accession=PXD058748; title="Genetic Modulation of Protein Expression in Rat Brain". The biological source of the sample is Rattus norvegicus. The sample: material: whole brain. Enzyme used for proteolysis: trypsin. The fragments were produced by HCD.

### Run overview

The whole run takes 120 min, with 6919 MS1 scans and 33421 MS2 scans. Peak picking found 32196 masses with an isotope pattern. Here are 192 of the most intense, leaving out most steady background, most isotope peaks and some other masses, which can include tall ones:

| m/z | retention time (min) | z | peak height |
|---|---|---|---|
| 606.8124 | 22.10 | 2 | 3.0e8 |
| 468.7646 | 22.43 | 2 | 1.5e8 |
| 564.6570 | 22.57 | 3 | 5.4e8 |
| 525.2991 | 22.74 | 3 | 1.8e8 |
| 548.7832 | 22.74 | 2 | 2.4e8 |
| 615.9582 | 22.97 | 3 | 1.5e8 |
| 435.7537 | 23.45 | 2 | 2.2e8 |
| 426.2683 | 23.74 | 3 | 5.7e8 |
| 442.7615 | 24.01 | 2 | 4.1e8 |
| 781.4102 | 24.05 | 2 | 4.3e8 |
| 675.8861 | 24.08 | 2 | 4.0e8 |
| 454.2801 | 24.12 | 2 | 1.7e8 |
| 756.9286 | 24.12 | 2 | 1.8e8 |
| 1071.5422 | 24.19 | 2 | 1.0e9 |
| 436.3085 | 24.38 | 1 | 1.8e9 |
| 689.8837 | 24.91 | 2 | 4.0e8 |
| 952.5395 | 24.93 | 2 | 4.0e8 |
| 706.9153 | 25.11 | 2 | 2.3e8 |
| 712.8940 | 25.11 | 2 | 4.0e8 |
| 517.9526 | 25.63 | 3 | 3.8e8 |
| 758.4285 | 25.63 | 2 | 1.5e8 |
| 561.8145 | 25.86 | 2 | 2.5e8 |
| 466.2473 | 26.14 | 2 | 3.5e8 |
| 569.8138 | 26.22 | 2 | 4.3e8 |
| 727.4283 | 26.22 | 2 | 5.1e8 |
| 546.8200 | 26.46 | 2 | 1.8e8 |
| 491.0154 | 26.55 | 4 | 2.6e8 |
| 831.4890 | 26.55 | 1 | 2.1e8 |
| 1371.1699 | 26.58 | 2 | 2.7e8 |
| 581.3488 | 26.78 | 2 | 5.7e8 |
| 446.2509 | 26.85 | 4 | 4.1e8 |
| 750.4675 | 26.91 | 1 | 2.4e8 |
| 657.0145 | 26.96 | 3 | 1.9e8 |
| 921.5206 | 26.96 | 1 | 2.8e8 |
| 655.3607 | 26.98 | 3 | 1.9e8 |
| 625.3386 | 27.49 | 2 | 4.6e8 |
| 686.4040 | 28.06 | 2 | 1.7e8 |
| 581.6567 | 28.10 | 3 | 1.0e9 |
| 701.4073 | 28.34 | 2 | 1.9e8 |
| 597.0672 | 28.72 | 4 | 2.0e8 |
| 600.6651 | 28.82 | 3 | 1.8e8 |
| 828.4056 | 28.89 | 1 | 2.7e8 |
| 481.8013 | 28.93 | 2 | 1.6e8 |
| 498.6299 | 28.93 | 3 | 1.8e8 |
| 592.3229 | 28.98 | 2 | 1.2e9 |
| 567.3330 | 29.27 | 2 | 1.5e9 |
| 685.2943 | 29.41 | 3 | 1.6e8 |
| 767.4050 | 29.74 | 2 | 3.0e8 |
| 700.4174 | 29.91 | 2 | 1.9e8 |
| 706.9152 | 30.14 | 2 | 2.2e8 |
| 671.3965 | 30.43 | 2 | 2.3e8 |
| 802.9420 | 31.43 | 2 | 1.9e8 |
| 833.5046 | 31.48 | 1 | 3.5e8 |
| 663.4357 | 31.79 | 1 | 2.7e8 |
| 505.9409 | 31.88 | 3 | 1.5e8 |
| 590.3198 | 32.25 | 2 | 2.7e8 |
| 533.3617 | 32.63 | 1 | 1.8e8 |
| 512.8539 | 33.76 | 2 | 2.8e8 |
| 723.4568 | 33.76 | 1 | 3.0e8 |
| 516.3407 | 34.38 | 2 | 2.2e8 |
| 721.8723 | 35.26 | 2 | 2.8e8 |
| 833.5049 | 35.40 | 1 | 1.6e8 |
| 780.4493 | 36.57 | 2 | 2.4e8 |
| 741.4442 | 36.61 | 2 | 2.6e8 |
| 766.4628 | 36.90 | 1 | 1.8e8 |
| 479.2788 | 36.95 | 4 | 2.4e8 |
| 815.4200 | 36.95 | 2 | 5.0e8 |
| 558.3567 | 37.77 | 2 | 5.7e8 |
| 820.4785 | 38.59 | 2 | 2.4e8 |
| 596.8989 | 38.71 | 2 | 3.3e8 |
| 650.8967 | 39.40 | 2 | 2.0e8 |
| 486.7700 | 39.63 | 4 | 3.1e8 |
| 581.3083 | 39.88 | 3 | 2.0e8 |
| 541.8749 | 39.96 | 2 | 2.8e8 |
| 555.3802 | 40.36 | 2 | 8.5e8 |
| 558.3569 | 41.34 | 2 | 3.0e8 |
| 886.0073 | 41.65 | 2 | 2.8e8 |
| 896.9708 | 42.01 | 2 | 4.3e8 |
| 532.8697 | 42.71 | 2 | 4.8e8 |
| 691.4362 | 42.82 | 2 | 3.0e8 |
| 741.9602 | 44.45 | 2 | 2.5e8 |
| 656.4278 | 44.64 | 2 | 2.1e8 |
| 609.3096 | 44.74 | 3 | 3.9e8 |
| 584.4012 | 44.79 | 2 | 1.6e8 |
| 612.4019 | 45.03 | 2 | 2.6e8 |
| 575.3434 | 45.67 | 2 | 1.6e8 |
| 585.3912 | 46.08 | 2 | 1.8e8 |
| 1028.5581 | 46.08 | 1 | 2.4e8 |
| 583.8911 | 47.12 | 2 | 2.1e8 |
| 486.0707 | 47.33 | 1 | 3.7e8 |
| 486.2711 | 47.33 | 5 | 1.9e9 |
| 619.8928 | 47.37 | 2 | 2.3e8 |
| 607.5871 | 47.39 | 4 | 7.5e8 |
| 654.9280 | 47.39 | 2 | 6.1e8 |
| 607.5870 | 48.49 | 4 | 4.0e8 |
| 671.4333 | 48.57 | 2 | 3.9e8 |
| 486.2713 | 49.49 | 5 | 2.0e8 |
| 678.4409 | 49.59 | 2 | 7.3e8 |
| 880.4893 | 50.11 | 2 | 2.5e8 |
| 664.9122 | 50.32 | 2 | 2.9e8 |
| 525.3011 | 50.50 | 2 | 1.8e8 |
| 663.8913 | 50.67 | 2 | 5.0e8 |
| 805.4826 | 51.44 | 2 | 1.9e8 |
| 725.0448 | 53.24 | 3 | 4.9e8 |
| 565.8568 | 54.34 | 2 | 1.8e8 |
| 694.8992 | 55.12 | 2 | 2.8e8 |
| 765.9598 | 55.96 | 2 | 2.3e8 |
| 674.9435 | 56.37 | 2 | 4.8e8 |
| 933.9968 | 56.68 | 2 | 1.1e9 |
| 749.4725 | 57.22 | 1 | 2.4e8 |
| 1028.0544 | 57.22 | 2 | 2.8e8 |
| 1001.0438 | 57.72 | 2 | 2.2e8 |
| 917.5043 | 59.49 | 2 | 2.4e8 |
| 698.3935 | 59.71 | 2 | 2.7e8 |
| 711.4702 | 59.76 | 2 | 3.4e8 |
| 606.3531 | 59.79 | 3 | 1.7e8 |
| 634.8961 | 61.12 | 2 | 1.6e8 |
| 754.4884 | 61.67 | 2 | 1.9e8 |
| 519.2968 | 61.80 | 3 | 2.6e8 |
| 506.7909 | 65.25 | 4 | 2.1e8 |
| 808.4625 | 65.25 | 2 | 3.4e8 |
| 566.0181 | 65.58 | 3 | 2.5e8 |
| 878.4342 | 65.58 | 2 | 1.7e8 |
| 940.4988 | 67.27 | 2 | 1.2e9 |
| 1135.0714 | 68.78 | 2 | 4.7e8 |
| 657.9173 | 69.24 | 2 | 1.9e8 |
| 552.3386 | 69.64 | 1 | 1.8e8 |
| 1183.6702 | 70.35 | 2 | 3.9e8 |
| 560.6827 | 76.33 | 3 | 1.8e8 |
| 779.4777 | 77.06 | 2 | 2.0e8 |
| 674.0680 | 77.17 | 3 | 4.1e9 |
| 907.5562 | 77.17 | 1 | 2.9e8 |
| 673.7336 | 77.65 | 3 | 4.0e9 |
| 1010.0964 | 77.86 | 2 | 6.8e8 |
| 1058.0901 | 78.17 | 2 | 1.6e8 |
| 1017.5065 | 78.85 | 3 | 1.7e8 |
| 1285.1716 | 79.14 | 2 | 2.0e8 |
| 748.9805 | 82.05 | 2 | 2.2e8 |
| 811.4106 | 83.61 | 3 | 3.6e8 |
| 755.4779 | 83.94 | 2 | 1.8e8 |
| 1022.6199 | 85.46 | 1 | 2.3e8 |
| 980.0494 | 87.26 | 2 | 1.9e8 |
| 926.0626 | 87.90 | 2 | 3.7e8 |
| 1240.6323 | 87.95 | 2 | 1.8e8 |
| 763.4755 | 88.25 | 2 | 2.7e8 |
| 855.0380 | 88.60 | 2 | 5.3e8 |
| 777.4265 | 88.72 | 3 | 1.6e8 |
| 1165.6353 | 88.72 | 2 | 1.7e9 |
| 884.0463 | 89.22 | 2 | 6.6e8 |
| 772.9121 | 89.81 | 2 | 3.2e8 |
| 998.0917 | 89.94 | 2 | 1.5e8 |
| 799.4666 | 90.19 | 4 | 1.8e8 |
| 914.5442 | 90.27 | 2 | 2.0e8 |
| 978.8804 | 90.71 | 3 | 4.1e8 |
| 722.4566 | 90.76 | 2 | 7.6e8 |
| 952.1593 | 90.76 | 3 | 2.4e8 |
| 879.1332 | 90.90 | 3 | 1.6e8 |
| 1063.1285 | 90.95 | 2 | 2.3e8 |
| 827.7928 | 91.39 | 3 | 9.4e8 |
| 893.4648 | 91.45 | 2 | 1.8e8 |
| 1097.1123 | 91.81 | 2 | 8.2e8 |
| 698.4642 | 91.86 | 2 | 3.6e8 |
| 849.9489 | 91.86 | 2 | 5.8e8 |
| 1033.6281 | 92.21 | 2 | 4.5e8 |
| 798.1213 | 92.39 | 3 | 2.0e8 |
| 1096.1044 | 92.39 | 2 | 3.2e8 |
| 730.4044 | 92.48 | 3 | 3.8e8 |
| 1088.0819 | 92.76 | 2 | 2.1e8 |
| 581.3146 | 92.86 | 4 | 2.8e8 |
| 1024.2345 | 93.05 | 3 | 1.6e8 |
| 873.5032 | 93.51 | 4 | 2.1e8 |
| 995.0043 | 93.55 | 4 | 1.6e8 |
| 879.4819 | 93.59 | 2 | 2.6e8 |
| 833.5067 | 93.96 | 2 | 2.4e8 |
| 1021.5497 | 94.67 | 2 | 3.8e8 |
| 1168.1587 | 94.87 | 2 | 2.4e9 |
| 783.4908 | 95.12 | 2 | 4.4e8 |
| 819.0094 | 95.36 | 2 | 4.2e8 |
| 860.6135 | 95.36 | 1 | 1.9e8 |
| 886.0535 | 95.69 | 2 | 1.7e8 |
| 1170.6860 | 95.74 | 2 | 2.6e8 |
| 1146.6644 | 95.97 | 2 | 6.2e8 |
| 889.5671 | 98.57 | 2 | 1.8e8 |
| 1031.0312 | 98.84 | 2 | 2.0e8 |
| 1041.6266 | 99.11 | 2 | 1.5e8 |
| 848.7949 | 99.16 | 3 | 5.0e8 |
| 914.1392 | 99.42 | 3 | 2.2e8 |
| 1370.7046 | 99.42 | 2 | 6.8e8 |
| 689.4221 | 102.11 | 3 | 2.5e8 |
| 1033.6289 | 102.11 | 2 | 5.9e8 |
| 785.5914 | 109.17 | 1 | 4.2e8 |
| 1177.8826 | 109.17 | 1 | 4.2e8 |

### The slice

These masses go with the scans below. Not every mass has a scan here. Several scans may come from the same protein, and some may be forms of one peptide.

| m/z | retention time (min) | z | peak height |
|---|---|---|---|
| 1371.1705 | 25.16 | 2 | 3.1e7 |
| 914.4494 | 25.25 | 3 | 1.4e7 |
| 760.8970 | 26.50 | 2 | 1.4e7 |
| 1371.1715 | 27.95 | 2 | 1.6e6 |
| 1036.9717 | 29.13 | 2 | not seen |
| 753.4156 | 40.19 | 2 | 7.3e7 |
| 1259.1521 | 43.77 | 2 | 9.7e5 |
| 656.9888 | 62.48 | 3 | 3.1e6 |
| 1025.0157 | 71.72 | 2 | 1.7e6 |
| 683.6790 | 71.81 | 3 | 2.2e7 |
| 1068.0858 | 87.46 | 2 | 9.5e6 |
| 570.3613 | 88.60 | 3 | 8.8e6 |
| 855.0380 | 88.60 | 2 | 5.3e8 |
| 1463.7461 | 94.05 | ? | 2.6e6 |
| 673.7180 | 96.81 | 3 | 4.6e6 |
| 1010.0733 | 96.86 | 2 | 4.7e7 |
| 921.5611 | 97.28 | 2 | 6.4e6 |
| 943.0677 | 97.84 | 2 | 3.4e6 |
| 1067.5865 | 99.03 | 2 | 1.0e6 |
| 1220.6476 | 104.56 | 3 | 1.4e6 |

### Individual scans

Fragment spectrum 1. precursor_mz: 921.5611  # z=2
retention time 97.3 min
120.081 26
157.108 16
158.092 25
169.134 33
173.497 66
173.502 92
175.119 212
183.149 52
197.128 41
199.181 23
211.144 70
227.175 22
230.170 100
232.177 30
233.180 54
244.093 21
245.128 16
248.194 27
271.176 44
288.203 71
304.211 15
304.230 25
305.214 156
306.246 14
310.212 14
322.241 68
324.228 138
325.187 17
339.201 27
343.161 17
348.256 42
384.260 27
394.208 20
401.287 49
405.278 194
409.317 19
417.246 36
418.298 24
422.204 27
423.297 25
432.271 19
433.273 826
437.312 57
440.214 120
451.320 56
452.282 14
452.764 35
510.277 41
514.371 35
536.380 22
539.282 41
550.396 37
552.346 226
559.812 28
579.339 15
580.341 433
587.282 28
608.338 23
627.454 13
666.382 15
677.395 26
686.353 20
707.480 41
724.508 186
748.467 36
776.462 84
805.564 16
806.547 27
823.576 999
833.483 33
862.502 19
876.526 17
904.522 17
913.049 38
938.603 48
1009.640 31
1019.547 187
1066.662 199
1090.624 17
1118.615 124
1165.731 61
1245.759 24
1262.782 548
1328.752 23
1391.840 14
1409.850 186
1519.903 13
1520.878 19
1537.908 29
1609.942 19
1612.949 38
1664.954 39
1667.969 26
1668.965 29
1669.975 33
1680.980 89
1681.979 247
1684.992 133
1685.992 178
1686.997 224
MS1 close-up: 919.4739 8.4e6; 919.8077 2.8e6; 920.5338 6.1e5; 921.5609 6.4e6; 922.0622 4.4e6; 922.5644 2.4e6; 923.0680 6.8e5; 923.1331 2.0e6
Fragment ions: y1+ (175.119) | y2+ (288.203) | y3+ (401.287) | y4+ (514.371) | y5+ (627.454) | y6+ (724.508) | y7+ (823.576) | y8+ (938.603) | y9+ (1009.640) | y10+ (1066.662) | y11+ (1165.731) | y12+ (1262.782) | y13+ (1409.850) | b1+ (433.273) | b2+ (580.341) | b3+ (677.395) | b4+ (776.462) | b5+ (833.483) | b6+ (904.522) | b7+ (1019.547) | b8+ (1118.615) | b10+ (1328.752) | y1-H2O+ (157.108) | y1-NH3+ (158.092) | y2-NH3+ (271.176) | y3-NH3+ (384.260) | y6-NH3+ (707.480) | y7-NH3+ (806.547) | y12-NH3+ (1245.759) | y13-H2O+ (1391.840) | a1+ (405.278) | a2+ (552.346) | a4+ (748.467) | a6+ (876.526) | a8+ (1090.624) | precursor-NH3++ (913.049) | internal-PV-CO (169.134) | internal-PL-CO (183.149) | internal-PV (197.128) | internal-LL-CO (199.181) | internal-PL (211.144) | internal-LL (227.175) | internal-GAD (244.093) | internal-FP (245.128) | internal-VPL (310.212) | internal-PLL (324.228) | internal-PVGA (325.187) | internal-VGAD (343.161) | internal-VPLL (423.297) | internal-PLLI (437.312) | internal-PVGAD (440.214) | internal-PVGADV (539.282) | internal-PLLIL (550.396) | immonium F (120.081) | intact tag (305.214)
Best match: (tmtpro)-QFPVGADVPLLILR
Est. probability: 0.99
Other candidates: -

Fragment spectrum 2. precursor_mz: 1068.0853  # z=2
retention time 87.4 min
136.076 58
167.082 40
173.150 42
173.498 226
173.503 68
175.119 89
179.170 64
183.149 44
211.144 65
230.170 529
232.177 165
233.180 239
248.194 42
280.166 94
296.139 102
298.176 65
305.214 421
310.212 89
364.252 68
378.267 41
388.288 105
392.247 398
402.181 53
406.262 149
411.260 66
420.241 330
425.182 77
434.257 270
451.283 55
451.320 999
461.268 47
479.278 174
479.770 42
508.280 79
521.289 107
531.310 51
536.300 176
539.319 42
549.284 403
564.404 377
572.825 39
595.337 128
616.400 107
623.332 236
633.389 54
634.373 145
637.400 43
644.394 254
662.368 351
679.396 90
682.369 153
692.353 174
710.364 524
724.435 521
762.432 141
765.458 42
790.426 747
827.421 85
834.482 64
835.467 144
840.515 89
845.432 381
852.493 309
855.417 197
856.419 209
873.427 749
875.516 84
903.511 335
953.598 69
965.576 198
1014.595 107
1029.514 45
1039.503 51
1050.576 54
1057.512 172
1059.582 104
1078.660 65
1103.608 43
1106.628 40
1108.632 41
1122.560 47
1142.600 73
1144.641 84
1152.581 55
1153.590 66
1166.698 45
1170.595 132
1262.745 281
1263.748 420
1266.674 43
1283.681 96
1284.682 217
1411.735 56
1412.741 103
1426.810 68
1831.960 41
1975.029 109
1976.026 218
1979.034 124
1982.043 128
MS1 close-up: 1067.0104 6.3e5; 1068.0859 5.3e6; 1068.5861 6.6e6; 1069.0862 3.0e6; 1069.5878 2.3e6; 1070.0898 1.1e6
Fragment ions: y1+ (451.320) | y2+ (564.404) | y3+ (724.435) | y4+ (852.493) | y5+ (965.576) | y6+ (1078.660) | y8+ (1262.745) | b1+ (392.247) | b2+ (479.278) | b3+ (536.300) | b4+ (623.332) | b5+ (710.364) | b6+ (873.427) | b8+ (1057.512) | b9+ (1170.595) | b10+ (1283.681) | b11+ (1411.735) | y4-H2O+ (834.482) | y4-NH3+ (835.467) | b2-H2O+ (461.268) | b5-H2O+ (692.353) | b6-H2O+ (855.417) | b8-H2O+ (1039.503) | b9-H2O+ (1152.581) | a1+ (364.252) | a2+ (451.283) | a4+ (595.337) | a5+ (682.369) | a6+ (845.432) | a8+ (1029.514) | a9+ (1142.600) | precursor-NH3++ (1059.582) | internal-PSL-H2O (280.166) | internal-PSL (298.176) | internal-LQC(cam) (402.181) | internal-PSLL (411.260) | internal-PSLLQ (539.319) | immonium Y (136.076) | intact tag (305.214) | b6-H2O+ isotope (856.419) | b9-H2O+ isotope (1153.590) | y8+ isotope (1263.748)
Best match: (tmtpro)-SSGSSYPSLLQC(cam)LK(tmtpro)
Est. probability: 0.99
Other candidates: -

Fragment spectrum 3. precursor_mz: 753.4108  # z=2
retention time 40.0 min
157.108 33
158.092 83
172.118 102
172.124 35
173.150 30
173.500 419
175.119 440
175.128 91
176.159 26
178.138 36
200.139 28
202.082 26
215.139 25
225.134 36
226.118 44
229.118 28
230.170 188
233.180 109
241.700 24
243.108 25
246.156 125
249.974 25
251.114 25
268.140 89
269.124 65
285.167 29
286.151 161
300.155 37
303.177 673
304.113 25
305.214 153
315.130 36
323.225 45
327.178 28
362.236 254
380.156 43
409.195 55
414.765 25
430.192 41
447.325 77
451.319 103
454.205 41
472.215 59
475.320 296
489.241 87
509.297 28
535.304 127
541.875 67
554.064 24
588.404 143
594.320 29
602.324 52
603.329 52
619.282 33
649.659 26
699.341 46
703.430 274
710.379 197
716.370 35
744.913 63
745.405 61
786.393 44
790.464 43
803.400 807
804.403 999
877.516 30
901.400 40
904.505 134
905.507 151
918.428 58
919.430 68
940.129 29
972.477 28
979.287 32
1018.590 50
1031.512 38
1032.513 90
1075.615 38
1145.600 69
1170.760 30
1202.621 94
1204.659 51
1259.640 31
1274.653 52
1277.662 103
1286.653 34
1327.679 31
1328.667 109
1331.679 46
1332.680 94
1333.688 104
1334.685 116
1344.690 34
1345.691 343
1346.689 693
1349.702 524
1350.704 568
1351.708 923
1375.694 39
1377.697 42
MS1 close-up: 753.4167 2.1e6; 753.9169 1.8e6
Fragment ions: y1+ (175.119) | y2+ (303.177) | y4+ (489.241) | y5+ (602.324) | y6+ (716.370) | y7+ (803.400) | y8+ (918.428) | y9+ (1031.512) | b1+ (362.236) | b2+ (475.320) | b3+ (588.404) | b4+ (703.430) | b5+ (790.464) | b6+ (904.505) | y1-H2O+ (157.108) | y1-NH3+ (158.092) | y2-H2O+ (285.167) | y2-NH3+ (286.151) | y4-NH3+ (472.215) | y6-NH3+ (699.341) | y8-NH3+ (901.400) | a2+ (447.325) | internal-IGE (300.155) | internal-GEQ (315.130) | internal-IDSN (430.192) | intact tag (305.214) | b6+ isotope (905.507) | y8+ isotope (919.430)
Best match: (tmtpro)-GIIDSNIGEQR
Est. probability: 0.90
Other candidates: -

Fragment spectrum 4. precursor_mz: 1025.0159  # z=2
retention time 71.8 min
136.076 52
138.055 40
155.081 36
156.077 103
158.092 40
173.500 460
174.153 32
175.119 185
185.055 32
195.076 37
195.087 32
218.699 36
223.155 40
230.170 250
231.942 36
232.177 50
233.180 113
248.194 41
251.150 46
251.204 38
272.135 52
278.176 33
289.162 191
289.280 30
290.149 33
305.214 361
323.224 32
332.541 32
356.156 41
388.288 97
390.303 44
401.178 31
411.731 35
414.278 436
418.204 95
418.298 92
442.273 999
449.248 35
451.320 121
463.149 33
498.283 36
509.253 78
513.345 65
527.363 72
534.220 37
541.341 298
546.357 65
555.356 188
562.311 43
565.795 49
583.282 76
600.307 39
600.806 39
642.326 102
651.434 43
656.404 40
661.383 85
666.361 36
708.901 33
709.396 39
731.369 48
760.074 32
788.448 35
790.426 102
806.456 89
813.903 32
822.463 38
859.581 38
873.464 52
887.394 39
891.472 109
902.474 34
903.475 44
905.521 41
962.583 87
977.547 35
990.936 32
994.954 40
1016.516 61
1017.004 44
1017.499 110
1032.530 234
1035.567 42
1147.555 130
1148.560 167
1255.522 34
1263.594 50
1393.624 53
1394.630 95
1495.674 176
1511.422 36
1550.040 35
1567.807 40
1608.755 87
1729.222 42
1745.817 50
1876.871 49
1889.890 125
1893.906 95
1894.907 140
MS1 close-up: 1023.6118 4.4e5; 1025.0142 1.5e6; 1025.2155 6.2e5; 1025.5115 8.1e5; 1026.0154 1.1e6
Fragment ions: y1+ (175.119) | y2+ (289.162) | y3+ (418.204) | y6+ (731.369) | y9+ (1032.530) | y10+ (1147.555) | y12+ (1393.624) | b1+ (442.273) | b2+ (555.356) | b3+ (656.404) | b5+ (902.474) | b6+ (1017.499) | b7++ (565.795) | y1-NH3+ (158.092) | y2-NH3+ (272.135) | y3-NH3+ (401.178) | y5-H2O+ (642.326) | b8-H2O++ (600.307) | a1+ (414.278) | a2+ (527.363) | internal-TMDD (463.149) | intact tag (305.214) | b8-H2O++ isotope (600.806) | y10+ isotope (1148.560)
Best match: (tmtpro)-HITMDDLSTALEENR
Est. probability: 0.99
Other candidates: -

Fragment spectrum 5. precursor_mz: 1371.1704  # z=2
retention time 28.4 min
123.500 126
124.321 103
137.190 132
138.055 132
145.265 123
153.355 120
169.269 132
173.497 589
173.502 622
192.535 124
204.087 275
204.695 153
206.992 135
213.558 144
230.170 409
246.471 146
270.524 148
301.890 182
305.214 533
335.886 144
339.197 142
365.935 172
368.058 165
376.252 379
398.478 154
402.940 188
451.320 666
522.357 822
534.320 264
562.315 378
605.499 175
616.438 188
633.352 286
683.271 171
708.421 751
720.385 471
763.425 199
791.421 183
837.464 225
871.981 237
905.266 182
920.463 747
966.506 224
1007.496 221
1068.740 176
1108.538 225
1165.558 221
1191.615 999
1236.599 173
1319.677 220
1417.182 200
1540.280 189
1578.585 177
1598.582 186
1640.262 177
Fragment ions: y1+ (451.320) | y2+ (522.357) | y4+ (708.421) | y5+ (837.464) | y6+ (966.506) | y8+ (1191.615) | y10+ (1319.677) | b1+ (376.252) | b3+ (562.315) | b4+ (633.352) | b5+ (720.385) | b6+ (791.421) | b7+ (920.463) | b8+ (1007.496) | b9+ (1108.538) | b10+ (1165.558) | b11+ (1236.599) | a3+ (534.320) | a6+ (763.425) | intact tag (305.214)
Best match: (tmtpro)-AGEASAESTGAADGAPQEEGEAK(tmtpro)
Est. probability: 0.99
Other candidates: -

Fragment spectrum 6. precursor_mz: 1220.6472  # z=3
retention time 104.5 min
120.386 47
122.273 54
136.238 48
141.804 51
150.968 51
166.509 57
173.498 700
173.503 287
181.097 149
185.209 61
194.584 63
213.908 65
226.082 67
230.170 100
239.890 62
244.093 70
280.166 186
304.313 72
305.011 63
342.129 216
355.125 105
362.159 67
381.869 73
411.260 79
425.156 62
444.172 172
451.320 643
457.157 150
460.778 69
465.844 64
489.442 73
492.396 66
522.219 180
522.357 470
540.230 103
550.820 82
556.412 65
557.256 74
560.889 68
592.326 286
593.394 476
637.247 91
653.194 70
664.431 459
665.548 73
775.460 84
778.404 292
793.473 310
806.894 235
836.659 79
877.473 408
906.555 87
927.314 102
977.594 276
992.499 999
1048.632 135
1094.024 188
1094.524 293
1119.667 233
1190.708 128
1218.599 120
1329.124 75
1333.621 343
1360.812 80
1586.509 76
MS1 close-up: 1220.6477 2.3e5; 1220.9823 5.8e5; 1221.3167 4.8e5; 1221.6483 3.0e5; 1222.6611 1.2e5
Fragment ions: y1+ (451.320) | y2+ (522.357) | y3+ (593.394) | y4+ (664.431) | y5+ (793.473) | y6+ (906.555) | y7+ (977.594) | y8+ (1048.632) | y9+ (1119.667) | y10+ (1190.708) | y12+ (1360.812) | b3+ (592.326) | b4+ (778.404) | b5+ (877.473) | b6+ (992.499) | b8+ (1218.599) | b9+ (1333.621) | y5-H2O+ (775.460) | internal-EN-H2O (226.082) | internal-EN (244.093) | internal-DPE (342.129) | internal-PTVI (411.260) | internal-AENE (444.172) | internal-DPED (457.157) | internal-PEDPT (540.230)
Best match: (tmtpro)-GTEWVDPEDPTVIAENELLGAAAAIEAAAK(tmtpro)
Est. probability: 0.99
Other candidates: -

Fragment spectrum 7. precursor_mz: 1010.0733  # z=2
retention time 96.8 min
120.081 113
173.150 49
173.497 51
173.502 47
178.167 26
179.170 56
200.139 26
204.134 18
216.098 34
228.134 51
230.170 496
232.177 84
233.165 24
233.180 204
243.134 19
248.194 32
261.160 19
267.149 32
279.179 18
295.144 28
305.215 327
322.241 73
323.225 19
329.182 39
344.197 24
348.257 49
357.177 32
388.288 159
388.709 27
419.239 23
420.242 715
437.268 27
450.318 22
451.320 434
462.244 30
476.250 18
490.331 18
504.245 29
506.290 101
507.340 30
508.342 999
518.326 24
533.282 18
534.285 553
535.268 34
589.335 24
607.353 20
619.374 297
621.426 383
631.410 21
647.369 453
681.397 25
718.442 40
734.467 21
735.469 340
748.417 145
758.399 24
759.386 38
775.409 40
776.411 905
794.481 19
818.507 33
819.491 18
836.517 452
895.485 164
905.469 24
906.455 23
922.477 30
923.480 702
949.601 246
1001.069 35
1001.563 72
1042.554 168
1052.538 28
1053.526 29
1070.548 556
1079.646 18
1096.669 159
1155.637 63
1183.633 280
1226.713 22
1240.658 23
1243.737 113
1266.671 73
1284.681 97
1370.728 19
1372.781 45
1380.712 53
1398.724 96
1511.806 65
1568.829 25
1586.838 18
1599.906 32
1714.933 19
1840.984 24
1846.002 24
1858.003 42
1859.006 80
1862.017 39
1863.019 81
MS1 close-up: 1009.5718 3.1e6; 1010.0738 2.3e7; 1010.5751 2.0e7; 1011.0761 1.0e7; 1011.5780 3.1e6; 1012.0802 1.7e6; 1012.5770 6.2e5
Fragment ions: y1+ (451.320) | y2+ (508.342) | y3+ (621.426) | y4+ (735.469) | y5+ (836.517) | y6+ (949.601) | y7+ (1096.669) | y8+ (1243.737) | y9+ (1372.781) | y11+ (1599.906) | b1+ (420.242) | b2+ (534.285) | b3+ (647.369) | b4+ (776.411) | b5+ (923.480) | b6+ (1070.548) | b7+ (1183.633) | b8+ (1284.681) | b9+ (1398.724) | b10+ (1511.806) | b11+ (1568.829) | y2-H2O+ (490.331) | y4-NH3+ (718.442) | y5-H2O+ (818.507) | y5-NH3+ (819.491) | y7-NH3+ (1079.646) | y8-NH3+ (1226.713) | b4-H2O+ (758.399) | b4-NH3+ (759.386) | b5-H2O+ (905.469) | b5-NH3+ (906.455) | b6-H2O+ (1052.538) | b6-NH3+ (1053.526) | b8-H2O+ (1266.671) | b9-H2O+ (1380.712) | a2+ (506.290) | a3+ (619.374) | a4+ (748.417) | a5+ (895.485) | a6+ (1042.554) | a7+ (1155.637) | a9+ (1370.728) | precursor-H2O++ (1001.069) | precursor-NH3++ (1001.563) | internal-NL-CO (200.139) | internal-TN (216.098) | internal-NL (228.134) | internal-FL-CO (233.165) | internal-LE (243.134) | internal-FL (261.160) | internal-FF-CO (267.149) | internal-FF (295.144) | internal-LTN (329.182) | internal-NLE (357.177) | internal-FLTN (476.250) | internal-NLEF (504.245) | immonium F (120.081) | intact tag (305.215)
Best match: (tmtpro)-DNLEFFLTNLGK(tmtpro)
Est. probability: 0.99
Other candidates: -

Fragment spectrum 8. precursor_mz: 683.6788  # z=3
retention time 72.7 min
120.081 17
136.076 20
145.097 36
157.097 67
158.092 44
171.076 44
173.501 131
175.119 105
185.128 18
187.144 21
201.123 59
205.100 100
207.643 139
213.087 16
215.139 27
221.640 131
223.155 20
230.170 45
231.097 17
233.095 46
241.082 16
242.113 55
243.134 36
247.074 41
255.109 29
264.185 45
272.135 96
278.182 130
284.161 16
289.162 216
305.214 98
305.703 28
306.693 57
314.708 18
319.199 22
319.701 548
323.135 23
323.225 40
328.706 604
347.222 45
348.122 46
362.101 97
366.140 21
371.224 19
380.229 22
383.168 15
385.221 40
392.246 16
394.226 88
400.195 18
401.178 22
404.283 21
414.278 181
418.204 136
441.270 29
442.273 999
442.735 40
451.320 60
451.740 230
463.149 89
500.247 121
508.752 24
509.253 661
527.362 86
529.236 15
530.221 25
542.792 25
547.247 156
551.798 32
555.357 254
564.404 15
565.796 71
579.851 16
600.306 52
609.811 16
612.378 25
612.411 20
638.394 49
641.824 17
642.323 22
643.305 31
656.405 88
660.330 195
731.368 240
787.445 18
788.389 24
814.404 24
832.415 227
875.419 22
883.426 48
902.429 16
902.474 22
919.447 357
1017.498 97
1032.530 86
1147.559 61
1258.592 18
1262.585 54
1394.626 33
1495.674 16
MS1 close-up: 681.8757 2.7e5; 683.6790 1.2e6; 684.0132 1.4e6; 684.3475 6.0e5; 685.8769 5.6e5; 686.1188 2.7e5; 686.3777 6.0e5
Same neutral mass as scan 4, in a different charge state. The peaks in common include scan 4's b6+, b7++, y1+, y2+, y3+, y6+, y9+ and y10+.
Fragment ions: y1+ (175.119) | y2+ (289.162) | y3+ (418.204) | y4+ (547.247) | y5+ (660.330) | y6+ (731.368) | y7+ (832.415) | y8+ (919.447) | y9+ (1032.530) | y10+ (1147.559) | y11+ (1262.585) | b1+ (442.273) | b1++ (221.640) | b2+ (555.357) | b2++ (278.182) | b3+ (656.405) | b3++ (328.706) | b4+ (787.445) | b4++ (394.226) | b5+ (902.474) | b5++ (451.740) | b6+ (1017.498) | b6++ (509.253) | b7++ (565.796) | y1-NH3+ (158.092) | y2-NH3+ (272.135) | y3-H2O+ (400.195) | y3-NH3+ (401.178) | y4-H2O+ (529.236) | y4-NH3+ (530.221) | y5-H2O+ (642.323) | y5-NH3+ (643.305) | y7-H2O+ (814.404) | y8-NH3+ (902.429) | b3-H2O+ (638.394) | b3-H2O++ (319.701) | b4-H2O++ (385.221) | b5-H2O++ (442.735) | b6-H2O++ (500.247) | b8-H2O++ (600.306) | a1+ (414.278) | a2+ (527.362) | internal-AL (185.128) | internal-IT-CO (187.144) | internal-LS (201.123) | internal-TM-CO (205.100) | internal-IT (215.139) | internal-TM (233.095) | internal-LE (243.134) | internal-MD (247.074) | internal-TMD (348.122) | internal-MDD (362.101) | internal-TMDD (463.149) | intact tag (305.214)
Best match: (tmtpro)-HITMDDLSTALEENR
Est. probability: 0.99
Other candidates: -

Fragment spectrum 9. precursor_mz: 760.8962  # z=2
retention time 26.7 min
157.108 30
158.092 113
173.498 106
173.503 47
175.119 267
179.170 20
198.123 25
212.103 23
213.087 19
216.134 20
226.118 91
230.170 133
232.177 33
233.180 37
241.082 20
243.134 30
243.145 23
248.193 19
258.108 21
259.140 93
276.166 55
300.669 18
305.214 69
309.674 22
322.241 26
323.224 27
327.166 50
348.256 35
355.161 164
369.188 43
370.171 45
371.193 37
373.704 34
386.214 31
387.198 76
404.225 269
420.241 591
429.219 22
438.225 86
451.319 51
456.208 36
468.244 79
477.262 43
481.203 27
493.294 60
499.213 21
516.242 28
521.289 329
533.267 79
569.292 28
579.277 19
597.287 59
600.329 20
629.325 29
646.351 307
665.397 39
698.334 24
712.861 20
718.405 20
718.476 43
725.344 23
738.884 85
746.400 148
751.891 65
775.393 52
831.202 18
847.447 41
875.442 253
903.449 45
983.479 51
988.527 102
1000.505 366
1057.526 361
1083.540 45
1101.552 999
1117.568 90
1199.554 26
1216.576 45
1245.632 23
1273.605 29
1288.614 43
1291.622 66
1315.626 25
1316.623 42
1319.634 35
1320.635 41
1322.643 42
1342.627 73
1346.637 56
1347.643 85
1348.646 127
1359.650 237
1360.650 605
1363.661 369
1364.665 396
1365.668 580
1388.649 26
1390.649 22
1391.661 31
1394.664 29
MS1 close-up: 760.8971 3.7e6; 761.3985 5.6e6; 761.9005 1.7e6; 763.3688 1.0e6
Fragment ions: y1+ (175.119) | y2+ (276.166) | y3+ (404.225) | y4+ (533.267) | y5+ (646.351) | y6+ (775.393) | y7+ (903.449) | y8+ (1000.505) | y9+ (1101.552) | b1+ (420.241) | b2+ (521.289) | b4+ (746.400) | b5+ (875.442) | b6+ (988.527) | b7+ (1117.568) | b8+ (1245.632) | y1-H2O+ (157.108) | y1-NH3+ (158.092) | y2-NH3+ (259.140) | y3-H2O+ (386.214) | y3-NH3+ (387.198) | y4-NH3+ (516.242) | y5-NH3+ (629.325) | y8-NH3+ (983.479) | y9-H2O+ (1083.540) | b3-H2O+ (600.329) | a2+ (493.294) | a4+ (718.405) | a5+ (847.447) | precursor-H2O++ (751.891) | internal-PQ-CO (198.123) | internal-PQ (226.118) | internal-EL (243.134) | internal-QE (258.108) | internal-TPQ (327.166) | internal-PQE (355.161) | internal-QEL (371.193) | internal-TPQE (456.208) | internal-PQEL (468.244) | internal-PQELE (597.287) | internal-PQELEQ (725.344) | intact tag (305.214)
Best match: (tmtpro)-DTPQELEQTR
Est. probability: 0.99
Other candidates: -

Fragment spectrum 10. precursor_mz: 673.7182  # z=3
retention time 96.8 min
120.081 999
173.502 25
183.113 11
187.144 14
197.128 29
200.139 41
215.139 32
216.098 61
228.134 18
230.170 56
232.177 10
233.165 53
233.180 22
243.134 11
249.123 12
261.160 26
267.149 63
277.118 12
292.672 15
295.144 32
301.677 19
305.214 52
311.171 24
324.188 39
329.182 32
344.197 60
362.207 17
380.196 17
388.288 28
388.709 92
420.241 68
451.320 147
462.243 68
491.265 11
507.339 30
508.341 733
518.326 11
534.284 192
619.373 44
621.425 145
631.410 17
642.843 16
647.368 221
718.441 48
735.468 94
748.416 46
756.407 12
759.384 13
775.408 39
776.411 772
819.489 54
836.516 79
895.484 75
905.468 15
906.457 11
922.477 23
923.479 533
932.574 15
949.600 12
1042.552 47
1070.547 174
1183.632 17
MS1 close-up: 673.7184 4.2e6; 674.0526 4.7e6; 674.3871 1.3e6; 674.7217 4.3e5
The same neutral mass as scan 7, at another charge and at about the same time. Shared peaks include scan 7's b6+, b7+, y1+, y2+, y3+, y4+, y5+ and y6+.
Fragment ions: y1+ (451.320) | y2+ (508.341) | y3+ (621.425) | y4+ (735.468) | y5+ (836.516) | y6+ (949.600) | b1+ (420.241) | b2+ (534.284) | b3+ (647.368) | b4+ (776.411) | b5+ (923.479) | b6+ (1070.547) | b7+ (1183.632) | y4-NH3+ (718.441) | y5-NH3+ (819.489) | y6-NH3+ (932.574) | b4-NH3+ (759.384) | b5-H2O+ (905.468) | b5-NH3+ (906.457) | a3+ (619.373) | a4+ (748.416) | a5+ (895.484) | a6+ (1042.552) | internal-LT-CO (187.144) | internal-LT-H2O (197.128) | internal-NL-CO (200.139) | internal-LT (215.139) | internal-TN (216.098) | internal-NL (228.134) | internal-FL-CO (233.165) | internal-LE (243.134) | internal-EF-CO (249.123) | internal-FL (261.160) | internal-FF-CO (267.149) | internal-EF (277.118) | internal-FF (295.144) | internal-LTN-H2O (311.171) | internal-LTN (329.182) | internal-FLT-H2O (344.197) | internal-FLT (362.207) | immonium F (120.081) | intact tag (305.214)
Best match: (tmtpro)-DNLEFFLTNLGK(tmtpro)
Est. probability: 0.99
Other candidates: -

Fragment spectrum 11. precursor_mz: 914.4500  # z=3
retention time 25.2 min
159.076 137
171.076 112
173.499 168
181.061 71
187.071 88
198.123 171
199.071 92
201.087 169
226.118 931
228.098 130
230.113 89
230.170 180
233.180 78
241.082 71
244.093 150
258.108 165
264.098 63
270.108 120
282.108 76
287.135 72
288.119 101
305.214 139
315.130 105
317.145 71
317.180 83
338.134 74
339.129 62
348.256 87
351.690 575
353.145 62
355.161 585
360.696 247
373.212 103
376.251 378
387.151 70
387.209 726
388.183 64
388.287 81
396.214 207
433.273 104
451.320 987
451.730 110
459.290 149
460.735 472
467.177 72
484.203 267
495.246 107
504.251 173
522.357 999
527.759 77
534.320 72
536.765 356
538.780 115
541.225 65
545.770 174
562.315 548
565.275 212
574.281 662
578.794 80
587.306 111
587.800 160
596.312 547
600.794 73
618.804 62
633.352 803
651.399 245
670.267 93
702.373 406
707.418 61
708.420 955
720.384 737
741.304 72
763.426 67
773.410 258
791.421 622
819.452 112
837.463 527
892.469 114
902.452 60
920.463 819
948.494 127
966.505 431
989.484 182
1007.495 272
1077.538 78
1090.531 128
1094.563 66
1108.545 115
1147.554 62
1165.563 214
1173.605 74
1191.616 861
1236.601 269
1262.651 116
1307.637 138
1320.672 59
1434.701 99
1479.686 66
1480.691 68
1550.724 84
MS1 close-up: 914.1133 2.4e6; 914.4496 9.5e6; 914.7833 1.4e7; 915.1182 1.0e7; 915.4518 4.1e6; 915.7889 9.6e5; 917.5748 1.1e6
Same neutral mass as scan 5, in a different charge state, but 3 min earlier. Recurring here: that scan's b10+, b11+, y1+, y2+, y4+, y5+, y6+ and y8+.
Fragment ions: y1+ (451.320) | y2+ (522.357) | y3+ (651.399) | y4+ (708.420) | y5+ (837.463) | y6+ (966.505) | y7+ (1094.563) | y8+ (1191.616) | y8++ (596.312) | y9+ (1262.651) | y11+ (1434.701) | b1+ (376.251) | b2+ (433.273) | b3+ (562.315) | b4+ (633.352) | b5+ (720.384) | b6+ (791.421) | b7+ (920.463) | b8+ (1007.495) | b9+ (1108.545) | b10+ (1165.563) | b11+ (1236.601) | b12+ (1307.637) | b14+ (1479.686) | b15+ (1550.724) | y5-H2O+ (819.452) | y6-H2O+ (948.494) | y7-NH3+ (1077.538) | y7-H2O++ (538.780) | y8-H2O+ (1173.605) | y8-H2O++ (587.306) | y8-NH3++ (587.800) | b5-H2O+ (702.373) | b6-H2O+ (773.410) | b7-H2O+ (902.452) | b8-H2O+ (989.484) | b10-H2O+ (1147.554) | a1+ (348.256) | a3+ (534.320) | a6+ (763.426) | a7+ (892.469) | internal-AS (159.076) | internal-GE (187.071) | internal-PQ-CO (198.123) | internal-EA (201.087) | internal-PQ (226.118) | internal-ASA (230.113) | internal-ADG (244.093) | internal-QE (258.108) | internal-EAS-H2O (270.108) | internal-EAS (288.119) | internal-GAAD (315.130) | internal-STGA (317.145) | internal-PQE (355.161) | internal-QEE (387.151) | internal-PQEE (484.203) | internal-PQEEG (541.225) | internal-PQEEGE (670.267) | intact tag (305.214) | b14+ isotope (1480.691)
Best match: (tmtpro)-AGEASAESTGAADGAPQEEGEAK(tmtpro)
Est. probability: 0.99
Other candidates: -

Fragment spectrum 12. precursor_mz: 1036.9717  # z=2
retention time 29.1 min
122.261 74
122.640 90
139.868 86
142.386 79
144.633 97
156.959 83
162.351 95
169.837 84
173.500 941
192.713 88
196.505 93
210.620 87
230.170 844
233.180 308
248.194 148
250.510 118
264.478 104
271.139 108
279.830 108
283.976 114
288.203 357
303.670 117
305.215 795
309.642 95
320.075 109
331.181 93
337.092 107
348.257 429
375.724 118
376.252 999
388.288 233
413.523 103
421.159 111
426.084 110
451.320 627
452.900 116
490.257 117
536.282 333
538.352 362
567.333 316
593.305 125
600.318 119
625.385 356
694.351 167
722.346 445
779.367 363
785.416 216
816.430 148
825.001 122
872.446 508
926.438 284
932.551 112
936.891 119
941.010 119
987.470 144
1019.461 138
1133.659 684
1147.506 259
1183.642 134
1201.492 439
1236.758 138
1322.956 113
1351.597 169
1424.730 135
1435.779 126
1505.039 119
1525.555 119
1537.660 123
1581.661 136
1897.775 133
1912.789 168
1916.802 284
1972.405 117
Fragment ions: y1+ (451.320) | y2+ (538.352) | y3+ (625.385) | y4+ (785.416) | y5+ (872.446) | y6+ (987.470) | y7+ (1147.506) | y9+ (1351.597) | y11+ (1537.660) | b1+ (376.252) | b2+ (536.282) | b3+ (593.305) | b4+ (722.346) | b5+ (779.367) | b6+ (926.438) | b8+ (1201.492) | a1+ (348.257) | a4+ (694.351) | intact tag (305.215)
Best match: (tmtpro)-AC(cam)GEGFC(cam)DSC(cam)SSK(tmtpro)
Est. probability: 0.99
Other candidates: -

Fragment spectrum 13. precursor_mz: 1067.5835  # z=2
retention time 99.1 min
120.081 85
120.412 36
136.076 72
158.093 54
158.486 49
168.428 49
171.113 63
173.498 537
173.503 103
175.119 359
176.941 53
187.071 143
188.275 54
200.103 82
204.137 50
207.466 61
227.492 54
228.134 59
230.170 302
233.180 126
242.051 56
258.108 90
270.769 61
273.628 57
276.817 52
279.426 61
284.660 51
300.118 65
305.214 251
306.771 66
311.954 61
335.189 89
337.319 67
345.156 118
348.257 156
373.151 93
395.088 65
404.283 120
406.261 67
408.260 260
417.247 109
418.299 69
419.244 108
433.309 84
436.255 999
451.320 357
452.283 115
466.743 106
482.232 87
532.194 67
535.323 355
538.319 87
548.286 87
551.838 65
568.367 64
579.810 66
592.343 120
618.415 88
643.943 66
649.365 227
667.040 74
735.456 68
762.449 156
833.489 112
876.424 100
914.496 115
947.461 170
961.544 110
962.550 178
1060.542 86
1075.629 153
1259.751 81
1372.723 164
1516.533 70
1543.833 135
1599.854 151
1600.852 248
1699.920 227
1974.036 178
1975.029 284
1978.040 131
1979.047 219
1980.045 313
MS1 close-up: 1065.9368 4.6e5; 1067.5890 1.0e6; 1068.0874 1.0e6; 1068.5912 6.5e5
Fragment ions: y1+ (175.119) | y3+ (419.244) | y4+ (548.286) | y7+ (876.424) | y8+ (947.461) | y9+ (1060.542) | y12+ (1372.723) | y15+ (1599.854) | b1+ (436.255) | b2+ (535.323) | b3+ (592.343) | b4+ (649.365) | b5+ (762.449) | b6+ (833.489) | b7+ (961.544) | y1-NH3+ (158.093) | a1+ (408.260) | internal-GGI (228.134) | intact tag (305.214) | y15+ isotope (1600.852)
Best match: (tmtpro)-MVGGIAQIIAAQEEMLR
Est. probability: 0.99
Other candidates: -

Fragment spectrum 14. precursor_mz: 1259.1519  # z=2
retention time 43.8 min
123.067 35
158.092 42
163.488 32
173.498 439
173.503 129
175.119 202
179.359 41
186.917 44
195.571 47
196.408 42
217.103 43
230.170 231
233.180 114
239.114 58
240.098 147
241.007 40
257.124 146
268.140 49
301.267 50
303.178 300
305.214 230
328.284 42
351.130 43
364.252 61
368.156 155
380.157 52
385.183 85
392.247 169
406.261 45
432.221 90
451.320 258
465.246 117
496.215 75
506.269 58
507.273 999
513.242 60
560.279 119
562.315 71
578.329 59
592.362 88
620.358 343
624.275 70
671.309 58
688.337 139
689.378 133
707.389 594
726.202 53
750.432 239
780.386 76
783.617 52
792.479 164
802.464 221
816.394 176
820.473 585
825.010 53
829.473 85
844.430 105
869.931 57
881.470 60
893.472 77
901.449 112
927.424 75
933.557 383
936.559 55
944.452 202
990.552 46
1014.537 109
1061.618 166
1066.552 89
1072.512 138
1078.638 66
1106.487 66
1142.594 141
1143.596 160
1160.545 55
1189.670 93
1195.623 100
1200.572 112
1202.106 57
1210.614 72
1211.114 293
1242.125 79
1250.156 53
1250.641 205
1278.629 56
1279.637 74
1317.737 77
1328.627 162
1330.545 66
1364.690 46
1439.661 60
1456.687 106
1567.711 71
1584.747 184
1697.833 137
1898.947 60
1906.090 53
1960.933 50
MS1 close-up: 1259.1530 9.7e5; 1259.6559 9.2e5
Fragment ions: y1+ (175.119) | y2+ (303.178) | y3+ (432.221) | y4+ (560.279) | y5+ (688.337) | y6+ (816.394) | y7+ (944.452) | y8+ (1072.512) | y9+ (1200.572) | y10+ (1328.627) | y11+ (1456.687) | y12+ (1584.747) | y13+ (1697.833) | b1+ (392.247) | b2+ (507.273) | b3+ (620.358) | b4+ (707.389) | b5+ (820.473) | b6+ (933.557) | b7+ (1061.618) | b8+ (1189.670) | b9+ (1317.737) | y1-NH3+ (158.092) | y5-NH3+ (671.309) | y7-NH3+ (927.424) | y11-NH3+ (1439.661) | y12-NH3+ (1567.711) | b4-H2O+ (689.378) | b5-H2O+ (802.464) | a1+ (364.252) | a3+ (592.362) | a5+ (792.479) | precursor-H2O++ (1250.156) | precursor-NH3++ (1250.641) | internal-QQ (257.124) | internal-QQQ (385.183) | internal-QQQQ (513.242) | intact tag (305.214)
Best match: (tmtpro)-SDLSLIQQQQQQQQQEQR
Est. probability: 0.99
Other candidates: -

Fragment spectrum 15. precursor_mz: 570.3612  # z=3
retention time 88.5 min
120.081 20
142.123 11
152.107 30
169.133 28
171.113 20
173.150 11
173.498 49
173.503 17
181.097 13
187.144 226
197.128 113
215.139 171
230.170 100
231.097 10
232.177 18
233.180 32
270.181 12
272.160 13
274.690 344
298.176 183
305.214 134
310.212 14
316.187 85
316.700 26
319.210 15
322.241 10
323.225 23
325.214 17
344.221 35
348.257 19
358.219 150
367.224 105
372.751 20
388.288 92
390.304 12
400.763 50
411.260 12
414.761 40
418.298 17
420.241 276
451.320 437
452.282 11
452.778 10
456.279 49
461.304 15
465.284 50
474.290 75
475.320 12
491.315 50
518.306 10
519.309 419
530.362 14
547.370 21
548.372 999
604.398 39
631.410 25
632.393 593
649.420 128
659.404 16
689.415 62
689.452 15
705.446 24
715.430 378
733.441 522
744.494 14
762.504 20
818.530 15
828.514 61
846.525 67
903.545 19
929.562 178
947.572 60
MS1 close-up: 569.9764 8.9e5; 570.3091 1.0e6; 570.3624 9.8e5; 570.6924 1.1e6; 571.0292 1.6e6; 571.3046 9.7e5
Fragment ions: y1+ (451.320) | y2+ (548.372) | y2++ (274.690) | y3+ (649.420) | y3++ (325.214) | y4+ (762.504) | b1+ (420.241) | b2+ (519.309) | b3+ (632.393) | b4+ (733.441) | b5+ (846.525) | b6+ (947.572) | y2-H2O+ (530.362) | y3-H2O+ (631.410) | y3-NH3++ (316.700) | y4-H2O+ (744.494) | y4-H2O++ (372.751) | b4-H2O+ (715.430) | b5-H2O+ (828.514) | b6-H2O+ (929.562) | a2+ (491.315) | a3+ (604.398) | a4+ (705.446) | a5+ (818.530) | internal-LT-CO (187.144) | internal-LT-H2O (197.128) | internal-LT (215.139) | internal-TIT-H2O (298.176) | internal-TIT (316.187) | intact tag (305.214)
Best match: (tmtpro)-DVLTITLTPK(tmtpro)
Est. probability: 0.99
Other candidates: -

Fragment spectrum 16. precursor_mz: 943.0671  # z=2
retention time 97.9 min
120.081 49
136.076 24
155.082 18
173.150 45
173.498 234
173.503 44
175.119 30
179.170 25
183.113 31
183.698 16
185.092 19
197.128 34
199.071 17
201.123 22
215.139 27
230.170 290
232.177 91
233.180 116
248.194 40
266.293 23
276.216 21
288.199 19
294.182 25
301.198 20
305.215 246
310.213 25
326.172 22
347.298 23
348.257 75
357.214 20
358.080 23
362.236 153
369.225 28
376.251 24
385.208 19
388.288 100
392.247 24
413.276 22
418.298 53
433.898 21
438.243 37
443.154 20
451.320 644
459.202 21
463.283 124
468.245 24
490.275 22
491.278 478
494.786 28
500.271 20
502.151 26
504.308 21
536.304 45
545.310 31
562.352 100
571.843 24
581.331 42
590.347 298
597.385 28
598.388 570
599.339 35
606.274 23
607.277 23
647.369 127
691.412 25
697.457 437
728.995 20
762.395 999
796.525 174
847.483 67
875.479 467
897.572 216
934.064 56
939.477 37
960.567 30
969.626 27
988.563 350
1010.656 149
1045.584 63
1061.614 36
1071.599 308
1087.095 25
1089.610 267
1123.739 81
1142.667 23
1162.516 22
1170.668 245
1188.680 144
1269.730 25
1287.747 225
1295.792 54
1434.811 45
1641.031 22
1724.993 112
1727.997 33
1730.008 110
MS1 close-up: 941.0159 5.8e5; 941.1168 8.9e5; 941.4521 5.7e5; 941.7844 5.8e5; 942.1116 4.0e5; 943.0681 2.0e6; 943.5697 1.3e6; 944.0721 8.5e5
Fragment ions: y1+ (451.320) | y2+ (598.388) | y3+ (697.457) | y4+ (796.525) | y5+ (897.572) | y6+ (1010.656) | y7+ (1123.739) | y9+ (1295.792) | b1+ (362.236) | b2+ (491.278) | b3+ (590.347) | b4+ (647.369) | b5+ (762.395) | b6+ (875.479) | b7+ (988.563) | b8+ (1089.610) | b9+ (1188.680) | b10+ (1287.747) | b11+ (1434.811) | b8-H2O+ (1071.599) | b9-H2O+ (1170.668) | b10-H2O+ (1269.730) | a2+ (463.283) | a3+ (562.352) | a6+ (847.483) | a7+ (960.567) | a8+ (1061.614) | precursor-H2O++ (934.064) | internal-TV-H2O (183.113) | internal-LT-H2O (197.128) | internal-TV (201.123) | internal-LT (215.139) | internal-VGDI (385.208) | internal-LTVV (413.276) | immonium F (120.081) | intact tag (305.215)
Best match: (tmtpro)-GEVGDILTVVFK(tmtpro)
Est. probability: 0.99
Other candidates: -

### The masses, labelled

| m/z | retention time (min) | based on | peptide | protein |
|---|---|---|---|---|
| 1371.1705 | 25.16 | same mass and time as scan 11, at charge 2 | (tmtpro)-AGEASAESTGAADGAPQEEGEAK(tmtpro) | Basp1 |
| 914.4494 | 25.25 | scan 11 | (tmtpro)-AGEASAESTGAADGAPQEEGEAK(tmtpro) | Basp1 |
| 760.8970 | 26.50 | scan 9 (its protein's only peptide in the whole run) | (tmtpro)-DTPQELEQTR | Cul2 (rests on one peptide) |
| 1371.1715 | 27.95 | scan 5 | (tmtpro)-AGEASAESTGAADGAPQEEGEAK(tmtpro) | Basp1 |
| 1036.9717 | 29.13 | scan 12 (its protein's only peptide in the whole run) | (tmtpro)-AC(cam)GEGFC(cam)DSC(cam)SSK(tmtpro) | Zfyve1 (rests on one peptide) |
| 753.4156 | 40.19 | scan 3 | (tmtpro)-GIIDSNIGEQR | Atp2b4 |
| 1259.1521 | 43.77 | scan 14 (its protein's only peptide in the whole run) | (tmtpro)-SDLSLIQQQQQQQQQEQR | Fam171b (rests on one peptide) |
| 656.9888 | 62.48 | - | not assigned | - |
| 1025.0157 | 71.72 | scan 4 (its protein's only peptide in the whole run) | (tmtpro)-HITMDDLSTALEENR | Bcat1 (rests on one peptide) |
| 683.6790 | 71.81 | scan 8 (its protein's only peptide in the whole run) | (tmtpro)-HITMDDLSTALEENR | Bcat1 (rests on one peptide) |
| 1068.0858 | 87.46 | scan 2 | (tmtpro)-SSGSSYPSLLQC(cam)LK(tmtpro) | Trypsin (P00761) of Sus scrofa, a contaminant |
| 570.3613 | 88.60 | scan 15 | (tmtpro)-DVLTITLTPK(tmtpro) | LOC367586 protein (Q5M7V3) (or a close relative) |
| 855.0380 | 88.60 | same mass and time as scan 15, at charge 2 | (tmtpro)-DVLTITLTPK(tmtpro) | LOC367586 protein (Q5M7V3) (or a close relative) |
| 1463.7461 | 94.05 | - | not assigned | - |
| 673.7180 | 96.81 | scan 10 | (tmtpro)-DNLEFFLTNLGK(tmtpro) | Fasn |
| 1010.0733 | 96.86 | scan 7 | (tmtpro)-DNLEFFLTNLGK(tmtpro) | Fasn |
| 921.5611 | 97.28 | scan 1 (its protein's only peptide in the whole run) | (tmtpro)-QFPVGADVPLLILR | Magi3 (rests on one peptide) |
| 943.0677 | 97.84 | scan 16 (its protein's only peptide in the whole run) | (tmtpro)-GEVGDILTVVFK(tmtpro) | Heph (rests on one peptide) |
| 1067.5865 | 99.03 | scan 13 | (tmtpro)-MVGGIAQIIAAQEEMLR | Tln1 |
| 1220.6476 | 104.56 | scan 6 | (tmtpro)-GTEWVDPEDPTVIAENELLGAAAAIEAAAK(tmtpro) | Tln1 |

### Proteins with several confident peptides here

- Scans 6 and 13: 2 peptides of Talin 1 (Tln1, G3V852). These scans cover residues 2341-2370 and 2543-2559 of its 2590 residues.